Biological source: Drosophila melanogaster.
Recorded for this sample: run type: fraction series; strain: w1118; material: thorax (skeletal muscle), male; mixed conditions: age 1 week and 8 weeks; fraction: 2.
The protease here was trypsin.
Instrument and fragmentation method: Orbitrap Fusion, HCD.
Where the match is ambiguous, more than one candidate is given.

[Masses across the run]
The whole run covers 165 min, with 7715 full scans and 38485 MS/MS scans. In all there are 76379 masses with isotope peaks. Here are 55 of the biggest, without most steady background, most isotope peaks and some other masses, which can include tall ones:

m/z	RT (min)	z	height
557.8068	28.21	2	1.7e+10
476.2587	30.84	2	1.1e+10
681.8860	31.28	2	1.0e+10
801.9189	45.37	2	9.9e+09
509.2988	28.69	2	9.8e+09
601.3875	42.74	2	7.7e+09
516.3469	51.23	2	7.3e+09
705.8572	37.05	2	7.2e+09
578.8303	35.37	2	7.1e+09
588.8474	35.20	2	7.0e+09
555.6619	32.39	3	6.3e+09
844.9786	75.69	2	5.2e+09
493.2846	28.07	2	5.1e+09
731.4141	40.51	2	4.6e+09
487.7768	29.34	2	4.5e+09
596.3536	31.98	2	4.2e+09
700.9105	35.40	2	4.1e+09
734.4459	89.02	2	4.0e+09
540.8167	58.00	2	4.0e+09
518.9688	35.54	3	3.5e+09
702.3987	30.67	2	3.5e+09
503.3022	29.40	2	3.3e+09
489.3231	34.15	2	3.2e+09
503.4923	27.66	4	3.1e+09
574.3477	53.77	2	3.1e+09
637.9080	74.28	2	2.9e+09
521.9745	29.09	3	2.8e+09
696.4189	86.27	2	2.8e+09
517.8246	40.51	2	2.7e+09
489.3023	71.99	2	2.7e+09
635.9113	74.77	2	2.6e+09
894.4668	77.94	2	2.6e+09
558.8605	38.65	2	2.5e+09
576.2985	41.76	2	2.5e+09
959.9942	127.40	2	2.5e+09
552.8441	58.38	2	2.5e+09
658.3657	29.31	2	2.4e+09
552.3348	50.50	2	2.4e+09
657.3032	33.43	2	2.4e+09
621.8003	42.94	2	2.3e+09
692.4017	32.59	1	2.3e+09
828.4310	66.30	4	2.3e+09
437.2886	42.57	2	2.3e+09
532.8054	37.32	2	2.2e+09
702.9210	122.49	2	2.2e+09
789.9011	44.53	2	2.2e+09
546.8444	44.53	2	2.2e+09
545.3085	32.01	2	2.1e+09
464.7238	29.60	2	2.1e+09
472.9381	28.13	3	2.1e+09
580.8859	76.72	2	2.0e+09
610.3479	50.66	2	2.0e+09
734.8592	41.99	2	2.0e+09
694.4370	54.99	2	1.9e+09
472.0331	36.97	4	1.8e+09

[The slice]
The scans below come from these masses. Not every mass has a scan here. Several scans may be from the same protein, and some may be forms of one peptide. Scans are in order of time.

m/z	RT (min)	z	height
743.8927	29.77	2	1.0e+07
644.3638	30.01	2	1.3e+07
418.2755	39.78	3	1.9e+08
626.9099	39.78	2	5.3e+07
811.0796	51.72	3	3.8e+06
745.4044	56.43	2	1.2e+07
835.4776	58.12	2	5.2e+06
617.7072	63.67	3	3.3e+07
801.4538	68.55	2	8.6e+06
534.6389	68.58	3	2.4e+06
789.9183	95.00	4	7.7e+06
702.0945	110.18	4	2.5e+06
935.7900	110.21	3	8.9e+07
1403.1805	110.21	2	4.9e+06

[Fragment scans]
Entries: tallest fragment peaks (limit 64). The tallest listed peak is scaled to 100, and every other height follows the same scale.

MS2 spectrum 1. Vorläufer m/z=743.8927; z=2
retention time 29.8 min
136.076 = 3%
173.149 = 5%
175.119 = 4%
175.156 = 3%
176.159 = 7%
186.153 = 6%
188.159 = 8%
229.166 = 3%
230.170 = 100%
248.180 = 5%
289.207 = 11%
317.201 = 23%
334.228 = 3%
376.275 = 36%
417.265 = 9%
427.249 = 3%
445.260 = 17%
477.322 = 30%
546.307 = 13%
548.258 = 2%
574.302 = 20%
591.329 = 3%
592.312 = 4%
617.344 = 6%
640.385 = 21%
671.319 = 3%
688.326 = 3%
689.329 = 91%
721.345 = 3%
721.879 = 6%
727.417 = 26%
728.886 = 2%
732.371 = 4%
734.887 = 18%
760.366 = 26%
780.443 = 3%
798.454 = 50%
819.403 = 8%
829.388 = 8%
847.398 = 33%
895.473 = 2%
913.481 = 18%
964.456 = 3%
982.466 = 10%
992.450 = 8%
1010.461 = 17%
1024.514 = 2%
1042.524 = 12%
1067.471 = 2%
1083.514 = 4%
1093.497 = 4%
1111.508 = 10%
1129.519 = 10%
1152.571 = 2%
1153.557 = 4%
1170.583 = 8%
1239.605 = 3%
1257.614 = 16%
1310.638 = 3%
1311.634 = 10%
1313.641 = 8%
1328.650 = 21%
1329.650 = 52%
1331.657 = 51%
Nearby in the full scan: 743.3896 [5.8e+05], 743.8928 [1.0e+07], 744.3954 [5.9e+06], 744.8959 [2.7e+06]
Fragment matches: 230.17 is tag ion | 689.33 is b4 | 798.45 is y5 | 376.28 is y1 | 847.40 is b6 | 477.32 is y2 | 727.42 is y4 | 760.37 is b5 | 317.20 is b1 | 640.39 is y3 | 574.30 is b3 | 734.89 is precursor-H2O²⁺ | 913.48 is y6 | 445.26 is b2 | 1010.46 is b7 | 546.31 is a3 | 1042.52 is y7 | 289.21 is a1 | 1111.51 is b8 | 982.47 is a7 | 417.27 is a2 | 1170.58 is y8 | 992.45 is b7-H2O | 819.40 is a6 | 829.39 is b6-H2O | 1093.50 is b8-H2O | 732.37 is a5 | 1153.56 is y8-NH3 | 1083.51 is a8 | 427.25 is b2-H2O | 671.32 is b4-H2O | 136.08 is imm Y | 780.44 is y5-H2O | 1024.51 is y7-H2O | 895.47 is y6-H2O | 1152.57 is y8-H2O
Peptide candidates:
#1 [TMT6plex]-SQEDASYTK[TMT6plex] (firm, 99%)

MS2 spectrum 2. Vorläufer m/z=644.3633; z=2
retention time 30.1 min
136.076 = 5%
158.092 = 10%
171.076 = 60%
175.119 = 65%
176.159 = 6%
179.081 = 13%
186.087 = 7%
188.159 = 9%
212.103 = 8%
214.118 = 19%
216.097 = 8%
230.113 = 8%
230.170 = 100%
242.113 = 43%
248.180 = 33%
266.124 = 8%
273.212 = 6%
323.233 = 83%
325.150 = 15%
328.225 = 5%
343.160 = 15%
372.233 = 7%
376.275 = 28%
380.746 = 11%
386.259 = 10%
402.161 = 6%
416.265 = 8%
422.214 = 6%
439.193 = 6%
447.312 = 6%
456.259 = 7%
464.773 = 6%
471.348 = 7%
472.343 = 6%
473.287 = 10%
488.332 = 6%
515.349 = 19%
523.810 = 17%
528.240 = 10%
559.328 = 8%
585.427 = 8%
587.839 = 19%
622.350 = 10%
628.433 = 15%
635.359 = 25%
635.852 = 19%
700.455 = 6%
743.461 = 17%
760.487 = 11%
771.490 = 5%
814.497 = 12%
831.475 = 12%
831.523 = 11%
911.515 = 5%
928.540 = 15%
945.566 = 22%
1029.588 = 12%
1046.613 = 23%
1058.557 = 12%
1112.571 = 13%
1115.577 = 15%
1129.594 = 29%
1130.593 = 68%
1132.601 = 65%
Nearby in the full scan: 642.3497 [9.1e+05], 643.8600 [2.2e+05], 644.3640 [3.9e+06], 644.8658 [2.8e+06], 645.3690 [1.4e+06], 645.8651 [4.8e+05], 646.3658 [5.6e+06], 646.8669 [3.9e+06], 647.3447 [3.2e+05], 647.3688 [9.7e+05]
Fragment matches: 230.17 is tag ion | 175.12 is y1 | 171.08 is b2 | 242.11 is b3 | 635.36 is precursor-H2O²⁺ | 1046.61 is y7 | 945.57 is y6 | 635.85 is precursor-NH3²⁺ | 515.35 is y2-NH3 | 587.84 is y9²⁺ | 214.12 is a3 | 523.81 is y7²⁺ | 743.46 is y4-NH3 | 628.43 is y3-NH3 | 343.16 is b4 | 928.54 is y6-NH3 | 325.15 is b4-H2O | 1029.59 is y7-NH3 | 814.50 is y5-NH3 | 831.52 is y5 | 760.49 is y4 | 158.09 is y1-NH3 | 528.24 is b6 | 473.29 is y6²⁺ | 212.10 is internal GAT-H2O | 416.27 is y5²⁺ | 230.11 is internal GAT | 216.10 is internal TN | 559.33 is y8²⁺ | 186.09 is internal NA | 471.35 is internal IK[TMT6plex] | 464.77 is y6-NH3²⁺ | 402.16 is internal TNAD | 439.19 is b5-H2O
Peptide candidates:
#1 [Acetyl]-AGATNADIK[TMT6plex]R (firm, 99%)

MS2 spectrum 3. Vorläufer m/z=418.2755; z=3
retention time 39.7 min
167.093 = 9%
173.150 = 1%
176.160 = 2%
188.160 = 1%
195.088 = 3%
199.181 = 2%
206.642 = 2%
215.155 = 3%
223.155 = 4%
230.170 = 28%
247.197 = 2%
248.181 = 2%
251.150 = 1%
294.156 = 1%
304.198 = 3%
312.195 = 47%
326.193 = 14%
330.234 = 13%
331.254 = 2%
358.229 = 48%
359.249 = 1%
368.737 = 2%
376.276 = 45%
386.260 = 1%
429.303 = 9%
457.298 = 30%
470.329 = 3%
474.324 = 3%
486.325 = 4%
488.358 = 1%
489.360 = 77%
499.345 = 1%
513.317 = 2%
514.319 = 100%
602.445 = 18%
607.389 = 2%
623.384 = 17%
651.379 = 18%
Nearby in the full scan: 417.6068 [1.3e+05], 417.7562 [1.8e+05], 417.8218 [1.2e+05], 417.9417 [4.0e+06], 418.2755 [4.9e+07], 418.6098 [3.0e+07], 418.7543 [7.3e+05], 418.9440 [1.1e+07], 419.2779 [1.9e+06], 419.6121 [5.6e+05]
Fragment matches: 514.32 is b3 | 489.36 is y2 | 358.23 is b1 | 376.28 is y1 | 457.30 is b2 | 230.17 is tag ion | 602.45 is y3 | 651.38 is b4 | 623.38 is a4 | 326.19 is b4²⁺ | 330.23 is a1 | 167.09 is internal GH-CO | 429.30 is a2 | 223.16 is internal HI-CO | 486.33 is a3 | 195.09 is internal GH | 251.15 is internal HI | 294.16 is internal VGH | 359.25 is y1-NH3
Peptide candidates:
#1 [TMT6plex]-QVGHILK[TMT6plex] (firm, 99%)

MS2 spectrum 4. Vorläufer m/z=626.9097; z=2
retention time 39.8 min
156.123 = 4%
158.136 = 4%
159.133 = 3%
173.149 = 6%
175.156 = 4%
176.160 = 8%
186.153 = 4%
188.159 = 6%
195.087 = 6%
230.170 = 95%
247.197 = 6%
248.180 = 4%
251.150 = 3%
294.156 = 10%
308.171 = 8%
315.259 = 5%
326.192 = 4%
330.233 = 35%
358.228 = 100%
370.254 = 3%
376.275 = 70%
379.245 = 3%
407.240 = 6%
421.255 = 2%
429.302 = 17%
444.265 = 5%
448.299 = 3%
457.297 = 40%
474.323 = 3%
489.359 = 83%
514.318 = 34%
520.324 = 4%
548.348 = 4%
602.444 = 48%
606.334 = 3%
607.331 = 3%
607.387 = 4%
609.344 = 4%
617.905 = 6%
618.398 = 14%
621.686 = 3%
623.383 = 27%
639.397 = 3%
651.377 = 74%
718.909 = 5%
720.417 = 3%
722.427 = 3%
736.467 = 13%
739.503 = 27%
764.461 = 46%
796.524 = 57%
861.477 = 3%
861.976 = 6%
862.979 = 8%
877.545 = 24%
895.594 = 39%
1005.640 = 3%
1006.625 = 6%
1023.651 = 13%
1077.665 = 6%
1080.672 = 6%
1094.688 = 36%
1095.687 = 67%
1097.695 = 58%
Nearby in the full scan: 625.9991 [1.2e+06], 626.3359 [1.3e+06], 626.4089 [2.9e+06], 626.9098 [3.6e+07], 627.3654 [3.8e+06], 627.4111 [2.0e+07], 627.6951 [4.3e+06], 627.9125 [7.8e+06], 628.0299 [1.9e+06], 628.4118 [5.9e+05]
Same neutral mass as scan 3, in a different charge state and at about the same time. The peaks in common include that scan's b1, b2, b3, b4, b4²⁺, y1, y2 and y3.
Fragment matches: 358.23 is b1 | 230.17 is tag ion | 489.36 is y2 | 651.38 is b4 | 376.28 is y1 | 796.52 is y5 | 602.44 is y3 | 764.46 is b5 | 457.30 is b2 | 895.59 is y6 | 330.23 is a1 | 514.32 is b3 | 623.38 is a4 | 739.50 is y4 | 877.55 is b6 | 429.30 is a2 | 618.40 is precursor-NH3²⁺ | 736.47 is a5 | 294.16 is internal VGH | 308.17 is internal GHI | 407.24 is internal VGHI | 617.91 is precursor-H2O²⁺ | 195.09 is internal GH | 326.19 is b4²⁺ | 370.25 is y4²⁺ | 448.30 is y6²⁺ | 251.15 is internal HI | 421.26 is internal GHIL
Peptide candidates:
#1 [TMT6plex]-QVGHILK[TMT6plex] (firm, 99%)

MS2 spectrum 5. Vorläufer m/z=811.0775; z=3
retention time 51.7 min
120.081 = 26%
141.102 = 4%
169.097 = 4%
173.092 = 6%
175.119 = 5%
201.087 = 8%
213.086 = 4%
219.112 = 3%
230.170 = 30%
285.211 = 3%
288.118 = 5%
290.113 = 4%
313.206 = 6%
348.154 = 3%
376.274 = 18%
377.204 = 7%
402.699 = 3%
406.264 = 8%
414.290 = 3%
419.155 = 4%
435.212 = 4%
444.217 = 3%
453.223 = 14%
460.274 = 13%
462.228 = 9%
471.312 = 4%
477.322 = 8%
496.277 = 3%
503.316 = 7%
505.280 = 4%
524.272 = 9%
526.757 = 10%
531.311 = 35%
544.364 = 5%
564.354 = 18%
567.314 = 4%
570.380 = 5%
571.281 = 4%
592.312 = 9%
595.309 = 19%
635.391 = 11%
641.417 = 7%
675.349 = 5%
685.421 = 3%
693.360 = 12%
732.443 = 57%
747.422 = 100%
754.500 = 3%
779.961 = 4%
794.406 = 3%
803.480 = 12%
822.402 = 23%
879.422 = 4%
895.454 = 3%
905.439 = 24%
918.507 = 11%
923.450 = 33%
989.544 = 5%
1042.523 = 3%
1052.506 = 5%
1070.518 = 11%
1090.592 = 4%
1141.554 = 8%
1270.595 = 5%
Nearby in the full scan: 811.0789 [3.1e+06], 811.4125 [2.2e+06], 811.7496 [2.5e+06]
Fragment matches: 732.44 is y5 | 923.45 is b7 | 230.17 is tag ion | 120.08 is imm F | 905.44 is b7-H2O | 822.40 is b6 | 376.27 is y1 | 564.35 is y3 | 693.36 is b5 | 803.48 is y6 | 635.39 is y4 | 918.51 is y7 | 1070.52 is b8 | 592.31 is b4 | 1141.55 is b9 | 201.09 is internal AE | 477.32 is y2 | 173.09 is internal AT | 989.54 is y8 | 1270.60 is b10 | 675.35 is b5-H2O | 1052.51 is b8-H2O | 288.12 is internal TAD | 169.10 is internal AP | 505.28 is b3 | 141.10 is internal AP-CO | 1090.59 is y9 | 1042.52 is a8 | 348.15 is internal FAE | 219.11 is internal FA | 895.45 is a7 | 794.41 is a6
Peptide candidates:
#1 [TMT6plex]-SSTSTETFAEATADAPASTK[TMT6plex] (firm, 99%)

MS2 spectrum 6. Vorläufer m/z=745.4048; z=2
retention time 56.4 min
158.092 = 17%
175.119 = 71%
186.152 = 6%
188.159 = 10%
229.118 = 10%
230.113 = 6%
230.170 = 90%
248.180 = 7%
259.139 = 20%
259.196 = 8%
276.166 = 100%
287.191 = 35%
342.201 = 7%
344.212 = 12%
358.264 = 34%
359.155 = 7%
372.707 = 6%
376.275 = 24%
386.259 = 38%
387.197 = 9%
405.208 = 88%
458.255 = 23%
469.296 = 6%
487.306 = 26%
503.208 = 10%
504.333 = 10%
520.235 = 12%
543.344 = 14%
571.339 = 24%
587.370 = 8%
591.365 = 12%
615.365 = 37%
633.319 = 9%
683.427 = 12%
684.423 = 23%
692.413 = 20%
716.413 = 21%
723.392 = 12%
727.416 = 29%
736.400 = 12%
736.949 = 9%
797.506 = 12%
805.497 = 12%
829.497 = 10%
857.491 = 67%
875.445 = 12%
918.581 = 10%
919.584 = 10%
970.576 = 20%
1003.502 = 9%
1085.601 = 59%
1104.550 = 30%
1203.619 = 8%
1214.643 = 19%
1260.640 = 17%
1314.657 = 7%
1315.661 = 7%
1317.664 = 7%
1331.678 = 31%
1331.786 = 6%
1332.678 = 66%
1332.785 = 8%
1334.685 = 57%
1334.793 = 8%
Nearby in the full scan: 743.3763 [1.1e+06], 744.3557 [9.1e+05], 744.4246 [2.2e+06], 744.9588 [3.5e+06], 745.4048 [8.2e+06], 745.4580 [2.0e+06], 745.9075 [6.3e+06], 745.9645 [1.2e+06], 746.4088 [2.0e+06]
Fragment matches: 276.17 is y2 | 230.17 is tag ion | 405.21 is y3 | 175.12 is y1 | 857.49 is b6 | 1085.60 is b8 | 386.26 is b2 | 615.37 is b4 | 287.19 is b1 | 358.26 is a2 | 1104.55 is y9 | 487.31 is b3 | 970.58 is b7 | 259.14 is y2-NH3 | 1214.64 is b9 | 158.09 is y1-NH3 | 736.40 is precursor-H2O²⁺ | 520.24 is y4 | 875.45 is y7 | 829.50 is a6 | 229.12 is internal ID | 503.21 is y4-NH3 | 387.20 is y3-H2O | 633.32 is y5 | 1003.50 is y8 | 587.37 is a4 | 1203.62 is y10 | 259.20 is a1 | 342.20 is internal LID | 359.16 is internal TQE | 230.11 is internal TQ | 469.30 is b3-H2O
Peptide candidates:
#1 [TMT6plex]-GVTQELIDETR (firm, 99%)
Probably mixed in: [TMT6plex]-NNILITSQK[TMT6plex] [z=2] - 376.28 is y1 | 458.26 is b2 | 504.33 is y2 | 571.34 is b3 | 591.37 is y3 | 684.42 is b4 | 692.41 is y4 | 797.51 is b5 | 805.50 is y5 | 918.58 is y6

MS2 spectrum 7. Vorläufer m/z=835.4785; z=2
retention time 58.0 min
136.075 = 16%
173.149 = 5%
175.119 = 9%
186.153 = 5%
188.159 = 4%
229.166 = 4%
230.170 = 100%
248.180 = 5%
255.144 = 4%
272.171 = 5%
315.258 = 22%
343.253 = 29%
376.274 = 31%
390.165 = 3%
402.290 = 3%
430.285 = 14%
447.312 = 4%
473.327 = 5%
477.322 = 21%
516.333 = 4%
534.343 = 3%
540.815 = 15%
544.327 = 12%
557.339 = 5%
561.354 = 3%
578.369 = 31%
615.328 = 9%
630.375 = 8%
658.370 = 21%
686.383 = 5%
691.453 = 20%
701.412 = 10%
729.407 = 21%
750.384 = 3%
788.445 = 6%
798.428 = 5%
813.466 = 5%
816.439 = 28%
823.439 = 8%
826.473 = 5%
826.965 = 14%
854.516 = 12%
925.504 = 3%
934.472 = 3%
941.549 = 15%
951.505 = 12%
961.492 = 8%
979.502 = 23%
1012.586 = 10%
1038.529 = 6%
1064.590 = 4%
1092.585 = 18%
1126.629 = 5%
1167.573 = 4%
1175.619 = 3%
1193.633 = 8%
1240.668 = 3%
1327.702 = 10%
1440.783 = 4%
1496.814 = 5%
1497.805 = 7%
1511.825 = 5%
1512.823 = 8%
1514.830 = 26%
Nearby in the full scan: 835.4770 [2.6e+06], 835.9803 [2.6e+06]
Fragment matches: 230.17 is tag ion | 376.27 is y1 | 578.37 is y3 | 343.25 is b1 | 816.44 is b6 | 979.50 is b7 | 315.26 is a1 | 729.41 is b5 | 477.32 is y2 | 658.37 is b4 | 691.45 is y4 | 1092.59 is b8 | 136.08 is imm Y | 941.55 is y6 | 826.97 is precursor-NH3²⁺ | 430.29 is b2 | 854.52 is y5 | 544.33 is b3 | 951.51 is a7 | 701.41 is a5 | 1327.70 is y10 | 1012.59 is y7 | 961.49 is b7-H2O | 630.38 is a4 | 1193.63 is b9 | 788.45 is a6 | 798.43 is b6-H2O | 826.47 is precursor-H2O²⁺ | 1126.63 is y8 | 1064.59 is a8 | 516.33 is a3 | 1240.67 is y9 | 1175.62 is b9-H2O | 402.29 is a2
Peptide candidates:
#1 [TMT6plex]-LSNNASYLTTK[TMT6plex] (firm, 99%)

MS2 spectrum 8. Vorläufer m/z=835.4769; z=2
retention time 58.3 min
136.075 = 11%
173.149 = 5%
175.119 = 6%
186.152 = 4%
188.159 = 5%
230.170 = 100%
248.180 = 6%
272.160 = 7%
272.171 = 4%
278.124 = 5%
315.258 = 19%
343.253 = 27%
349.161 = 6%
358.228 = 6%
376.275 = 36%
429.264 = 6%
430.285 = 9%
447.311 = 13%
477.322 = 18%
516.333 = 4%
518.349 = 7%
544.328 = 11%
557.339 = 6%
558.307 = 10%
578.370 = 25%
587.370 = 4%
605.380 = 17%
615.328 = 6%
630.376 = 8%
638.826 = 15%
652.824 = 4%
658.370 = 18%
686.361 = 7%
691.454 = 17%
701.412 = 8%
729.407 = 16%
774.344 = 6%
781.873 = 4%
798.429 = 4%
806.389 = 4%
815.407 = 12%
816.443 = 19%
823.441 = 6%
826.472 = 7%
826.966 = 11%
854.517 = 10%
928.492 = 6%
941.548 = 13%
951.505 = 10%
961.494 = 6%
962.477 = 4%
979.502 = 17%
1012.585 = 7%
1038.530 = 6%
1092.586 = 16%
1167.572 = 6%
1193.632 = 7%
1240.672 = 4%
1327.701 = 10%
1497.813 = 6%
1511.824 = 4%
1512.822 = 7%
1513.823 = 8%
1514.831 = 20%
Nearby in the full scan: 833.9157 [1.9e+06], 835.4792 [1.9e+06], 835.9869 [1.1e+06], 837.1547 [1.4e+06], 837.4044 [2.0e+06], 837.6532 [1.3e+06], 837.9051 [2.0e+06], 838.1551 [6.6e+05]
The same precursor as scan 7 and at about the same time. Recurring here: scan 7's y2, y3, y4, y5, y6, y7, y9 and y10.
Fragment matches: 230.17 is tag ion | 376.28 is y1 | 343.25 is b1 | 578.37 is y3 | 315.26 is a1 | 816.44 is b6 | 658.37 is b4 | 477.32 is y2 | 979.50 is b7 | 691.45 is y4 | 729.41 is b5 | 1092.59 is b8 | 941.55 is y6 | 136.08 is imm Y | 544.33 is b3 | 826.97 is precursor-NH3²⁺ | 1327.70 is y10 | 854.52 is y5 | 951.51 is a7 | 430.29 is b2 | 701.41 is a5 | 630.38 is a4 | 1193.63 is b9 | 826.47 is precursor-H2O²⁺ | 1012.59 is y7 | 961.49 is b7-H2O | 798.43 is b6-H2O | 962.48 is b7-NH3 | 1240.67 is y9 | 516.33 is a3
Peptide candidates:
#1 [TMT6plex]-LSNNASYLTTK[TMT6plex] (firm, 99%)

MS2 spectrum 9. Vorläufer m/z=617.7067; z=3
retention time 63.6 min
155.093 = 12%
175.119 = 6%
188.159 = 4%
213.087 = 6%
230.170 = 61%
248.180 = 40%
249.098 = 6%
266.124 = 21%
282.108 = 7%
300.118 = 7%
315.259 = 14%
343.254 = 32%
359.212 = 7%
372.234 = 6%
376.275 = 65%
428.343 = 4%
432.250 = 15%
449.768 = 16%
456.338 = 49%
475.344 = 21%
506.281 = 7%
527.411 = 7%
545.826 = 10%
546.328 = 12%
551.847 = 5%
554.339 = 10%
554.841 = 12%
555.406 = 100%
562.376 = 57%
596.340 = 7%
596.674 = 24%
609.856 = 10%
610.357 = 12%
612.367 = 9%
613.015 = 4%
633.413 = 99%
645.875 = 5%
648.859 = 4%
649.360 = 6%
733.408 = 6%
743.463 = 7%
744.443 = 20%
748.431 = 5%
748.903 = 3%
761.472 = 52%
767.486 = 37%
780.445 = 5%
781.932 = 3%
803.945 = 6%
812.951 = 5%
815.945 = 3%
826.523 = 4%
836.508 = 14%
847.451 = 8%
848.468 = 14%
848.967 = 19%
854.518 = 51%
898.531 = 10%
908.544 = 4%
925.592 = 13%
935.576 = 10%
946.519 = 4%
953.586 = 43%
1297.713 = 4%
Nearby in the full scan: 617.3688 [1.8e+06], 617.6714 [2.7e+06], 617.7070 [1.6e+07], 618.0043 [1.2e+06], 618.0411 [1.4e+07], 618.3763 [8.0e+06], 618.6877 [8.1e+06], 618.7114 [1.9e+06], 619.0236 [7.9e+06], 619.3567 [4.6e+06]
Fragment matches: 555.41 is b3 | 633.41 is y4 | 376.28 is y1 | 230.17 is tag ion | 562.38 is y3 | 761.47 is y5 | 854.52 is b6 | 456.34 is b2 | 953.59 is b7 | 767.49 is b5 | 343.25 is b1 | 266.12 is internal HQ | 475.34 is y2 | 744.44 is y5-NH3 | 449.77 is y6²⁺ | 836.51 is b6-H2O | 315.26 is a1 | 925.59 is a7 | 610.36 is b9²⁺ M+1 | 546.33 is b8²⁺ M+1 | 898.53 is y6 | 935.58 is b7-H2O | 609.86 is b9²⁺ | 545.83 is b8²⁺ | 743.46 is y5-H2O | 282.11 is internal PDS-H2O | 300.12 is internal PDS | 527.41 is a3 | 213.09 is internal PD | 649.36 is y10²⁺ M+1 | 372.23 is y5-H2O²⁺ | 648.86 is y10²⁺ | 428.34 is a2 | 826.52 is a6
Peptide candidates:
#1 [TMT6plex]-IIVPDSVHQASVK[TMT6plex] (firm, 99%)

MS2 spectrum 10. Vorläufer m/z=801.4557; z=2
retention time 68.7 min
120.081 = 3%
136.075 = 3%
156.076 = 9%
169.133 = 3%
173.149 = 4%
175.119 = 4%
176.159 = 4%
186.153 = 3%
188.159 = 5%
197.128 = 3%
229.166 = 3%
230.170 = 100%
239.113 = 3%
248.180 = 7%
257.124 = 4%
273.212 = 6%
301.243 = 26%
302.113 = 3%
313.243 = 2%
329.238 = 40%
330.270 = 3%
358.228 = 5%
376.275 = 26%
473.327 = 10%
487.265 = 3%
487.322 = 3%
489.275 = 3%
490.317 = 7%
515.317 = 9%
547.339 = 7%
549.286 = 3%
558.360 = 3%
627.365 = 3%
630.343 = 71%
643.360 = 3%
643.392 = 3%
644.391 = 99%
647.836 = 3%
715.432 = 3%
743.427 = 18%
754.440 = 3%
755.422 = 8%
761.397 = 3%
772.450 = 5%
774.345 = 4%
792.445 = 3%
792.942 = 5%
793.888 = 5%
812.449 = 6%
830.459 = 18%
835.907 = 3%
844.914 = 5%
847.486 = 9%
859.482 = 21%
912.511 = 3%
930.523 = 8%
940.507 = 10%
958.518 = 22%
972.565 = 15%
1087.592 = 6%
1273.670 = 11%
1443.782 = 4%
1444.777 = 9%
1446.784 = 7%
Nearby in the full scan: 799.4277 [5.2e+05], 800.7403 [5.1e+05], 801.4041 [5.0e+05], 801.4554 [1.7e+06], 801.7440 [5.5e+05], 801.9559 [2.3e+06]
Fragment matches: 230.17 is tag ion | 644.39 is y4 | 630.34 is b3 | 329.24 is b1 | 301.24 is a1 | 376.28 is y1 | 958.52 is b6 | 859.48 is y6 | 743.43 is b4 | 830.46 is b5 | 972.57 is y7 | 1273.67 is y9 | 940.51 is b6-H2O | 515.32 is b2 | 930.52 is a6 | 755.42 is y5-NH3 | 490.32 is y2 | 547.34 is y3 | 1087.59 is y8 | 812.45 is b5-H2O | 772.45 is y5 | 792.94 is precursor-NH3²⁺ | 487.32 is a2 | 715.43 is a4 | 302.11 is internal WD | 627.37 is y4-NH3 | 792.45 is precursor-H2O²⁺
Peptide candidates:
#1 [TMT6plex]-VWDISQPGNK[TMT6plex] (firm, 99%)

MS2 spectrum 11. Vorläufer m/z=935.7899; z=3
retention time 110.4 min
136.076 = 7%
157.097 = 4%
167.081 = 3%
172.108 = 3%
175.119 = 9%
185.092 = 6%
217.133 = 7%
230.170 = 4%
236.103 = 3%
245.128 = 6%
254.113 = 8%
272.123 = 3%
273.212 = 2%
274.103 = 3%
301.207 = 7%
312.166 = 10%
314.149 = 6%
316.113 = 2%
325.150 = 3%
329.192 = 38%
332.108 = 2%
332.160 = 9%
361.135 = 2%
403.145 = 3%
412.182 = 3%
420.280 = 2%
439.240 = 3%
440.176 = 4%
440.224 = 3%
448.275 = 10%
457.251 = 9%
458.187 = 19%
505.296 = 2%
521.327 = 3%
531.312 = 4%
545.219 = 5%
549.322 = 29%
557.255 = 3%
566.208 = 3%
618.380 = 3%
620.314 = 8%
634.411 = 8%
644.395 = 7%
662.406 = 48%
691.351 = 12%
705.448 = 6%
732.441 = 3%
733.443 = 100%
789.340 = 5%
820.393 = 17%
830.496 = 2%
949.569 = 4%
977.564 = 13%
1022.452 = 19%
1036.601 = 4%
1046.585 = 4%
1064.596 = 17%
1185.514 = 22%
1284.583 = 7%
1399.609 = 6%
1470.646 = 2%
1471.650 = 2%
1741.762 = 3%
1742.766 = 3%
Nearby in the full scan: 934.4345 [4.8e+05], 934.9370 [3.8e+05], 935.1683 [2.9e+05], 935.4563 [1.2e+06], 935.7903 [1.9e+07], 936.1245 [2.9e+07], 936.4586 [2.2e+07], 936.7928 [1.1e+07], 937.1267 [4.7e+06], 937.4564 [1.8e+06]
Fragment matches: 733.44 is b5 | 662.41 is b4 | 329.19 is y3 | 549.32 is b3 | 1185.51 is y10 | 458.19 is internal PSSAD | 1022.45 is y9 | 820.39 is y7 | 1064.60 is b8 | 977.56 is b7 | 691.35 is y6 | 448.28 is b2 | 312.17 is y3-NH3 | 457.25 is y4 | 332.16 is internal PFS | 175.12 is y1 | 620.31 is y5 | 634.41 is a4 | 254.11 is internal SPS-H2O | 217.13 is internal PF-CO | 301.21 is b1 | 644.40 is b4-H2O | 136.08 is imm Y | 1284.58 is y11 | 705.45 is a5 | 1399.61 is y12 | 245.13 is internal PF | 185.09 is internal SP | 314.15 is internal PFS-H2O | 230.17 is tag ion | 157.10 is internal SP-CO | 949.57 is a7 | 1036.60 is a8 | 1046.59 is b8-H2O | 531.31 is b3-H2O | 440.22 is y4-NH3 | 272.12 is internal SPS | 1742.77 is y16 M+1 | 167.08 is internal SP-H2O | 439.24 is y4-H2O | 521.33 is a3 | 403.15 is internal SDEA | 274.10 is internal SAD | 557.26 is internal PSSADV | 1741.76 is y16 | 273.21 is a1 | 830.50 is b6 | 316.11 is internal DEA | 361.14 is internal SSAD | 1471.65 is y13 M+1 | 332.11 is internal SDE | 1470.65 is y13 | 420.28 is a2
Peptide candidates:
#1 [TMT6plex]-AFTLAPFSPSSADVYSDEAYQPGR (firm, 99%)

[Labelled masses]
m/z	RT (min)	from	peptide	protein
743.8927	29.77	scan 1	[TMT6plex]-SQEDASYTK[TMT6plex]	MYPT-75D
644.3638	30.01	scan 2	[Acetyl]-AGATNADIK[TMT6plex]R	Pyridoxal kinase (Q6NP32)
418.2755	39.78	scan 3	[TMT6plex]-QVGHILK[TMT6plex]	Pyridoxal kinase (Q6NP32)
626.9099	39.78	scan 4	[TMT6plex]-QVGHILK[TMT6plex]	Pyridoxal kinase (Q6NP32)
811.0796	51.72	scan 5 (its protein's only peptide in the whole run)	[TMT6plex]-SSTSTETFAEATADAPASTK[TMT6plex]	Cnot4 (rests on one peptide)
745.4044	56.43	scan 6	[TMT6plex]-GVTQELIDETR	MYPT-75D
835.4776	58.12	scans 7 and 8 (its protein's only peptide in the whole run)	[TMT6plex]-LSNNASYLTTK[TMT6plex]	bonsai (rests on one peptide)
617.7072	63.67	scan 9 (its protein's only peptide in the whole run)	[TMT6plex]-IIVPDSVHQASVK[TMT6plex]	EndoGI (rests on one peptide)
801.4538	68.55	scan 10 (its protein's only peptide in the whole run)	[TMT6plex]-VWDISQPGNK[TMT6plex]	gro (rests on one peptide)
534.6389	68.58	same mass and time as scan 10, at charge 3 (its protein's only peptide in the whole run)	[TMT6plex]-VWDISQPGNK[TMT6plex]	gro (rests on one peptide)
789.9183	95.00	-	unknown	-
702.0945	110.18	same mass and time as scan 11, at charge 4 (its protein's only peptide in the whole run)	[TMT6plex]-AFTLAPFSPSSADVYSDEAYQPGR	asrij (rests on one peptide)
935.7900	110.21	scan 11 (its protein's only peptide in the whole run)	[TMT6plex]-AFTLAPFSPSSADVYSDEAYQPGR	asrij (rests on one peptide)
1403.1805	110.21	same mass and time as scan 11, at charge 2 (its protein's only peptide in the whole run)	[TMT6plex]-AFTLAPFSPSSADVYSDEAYQPGR	asrij (rests on one peptide)

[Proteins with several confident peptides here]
- Scans 1 and 6: 2 peptides of LD46604p (MYPT-75D, Q8SY34). These scans cover residues 11-19 and 242-252 of its 741 residues.
- Scans 2, 3 and 4: 2 peptides of Pyridoxal kinase (CG4446, Q6NP32). These scans cover residues 34-43 and 131-137 of its 336 residues.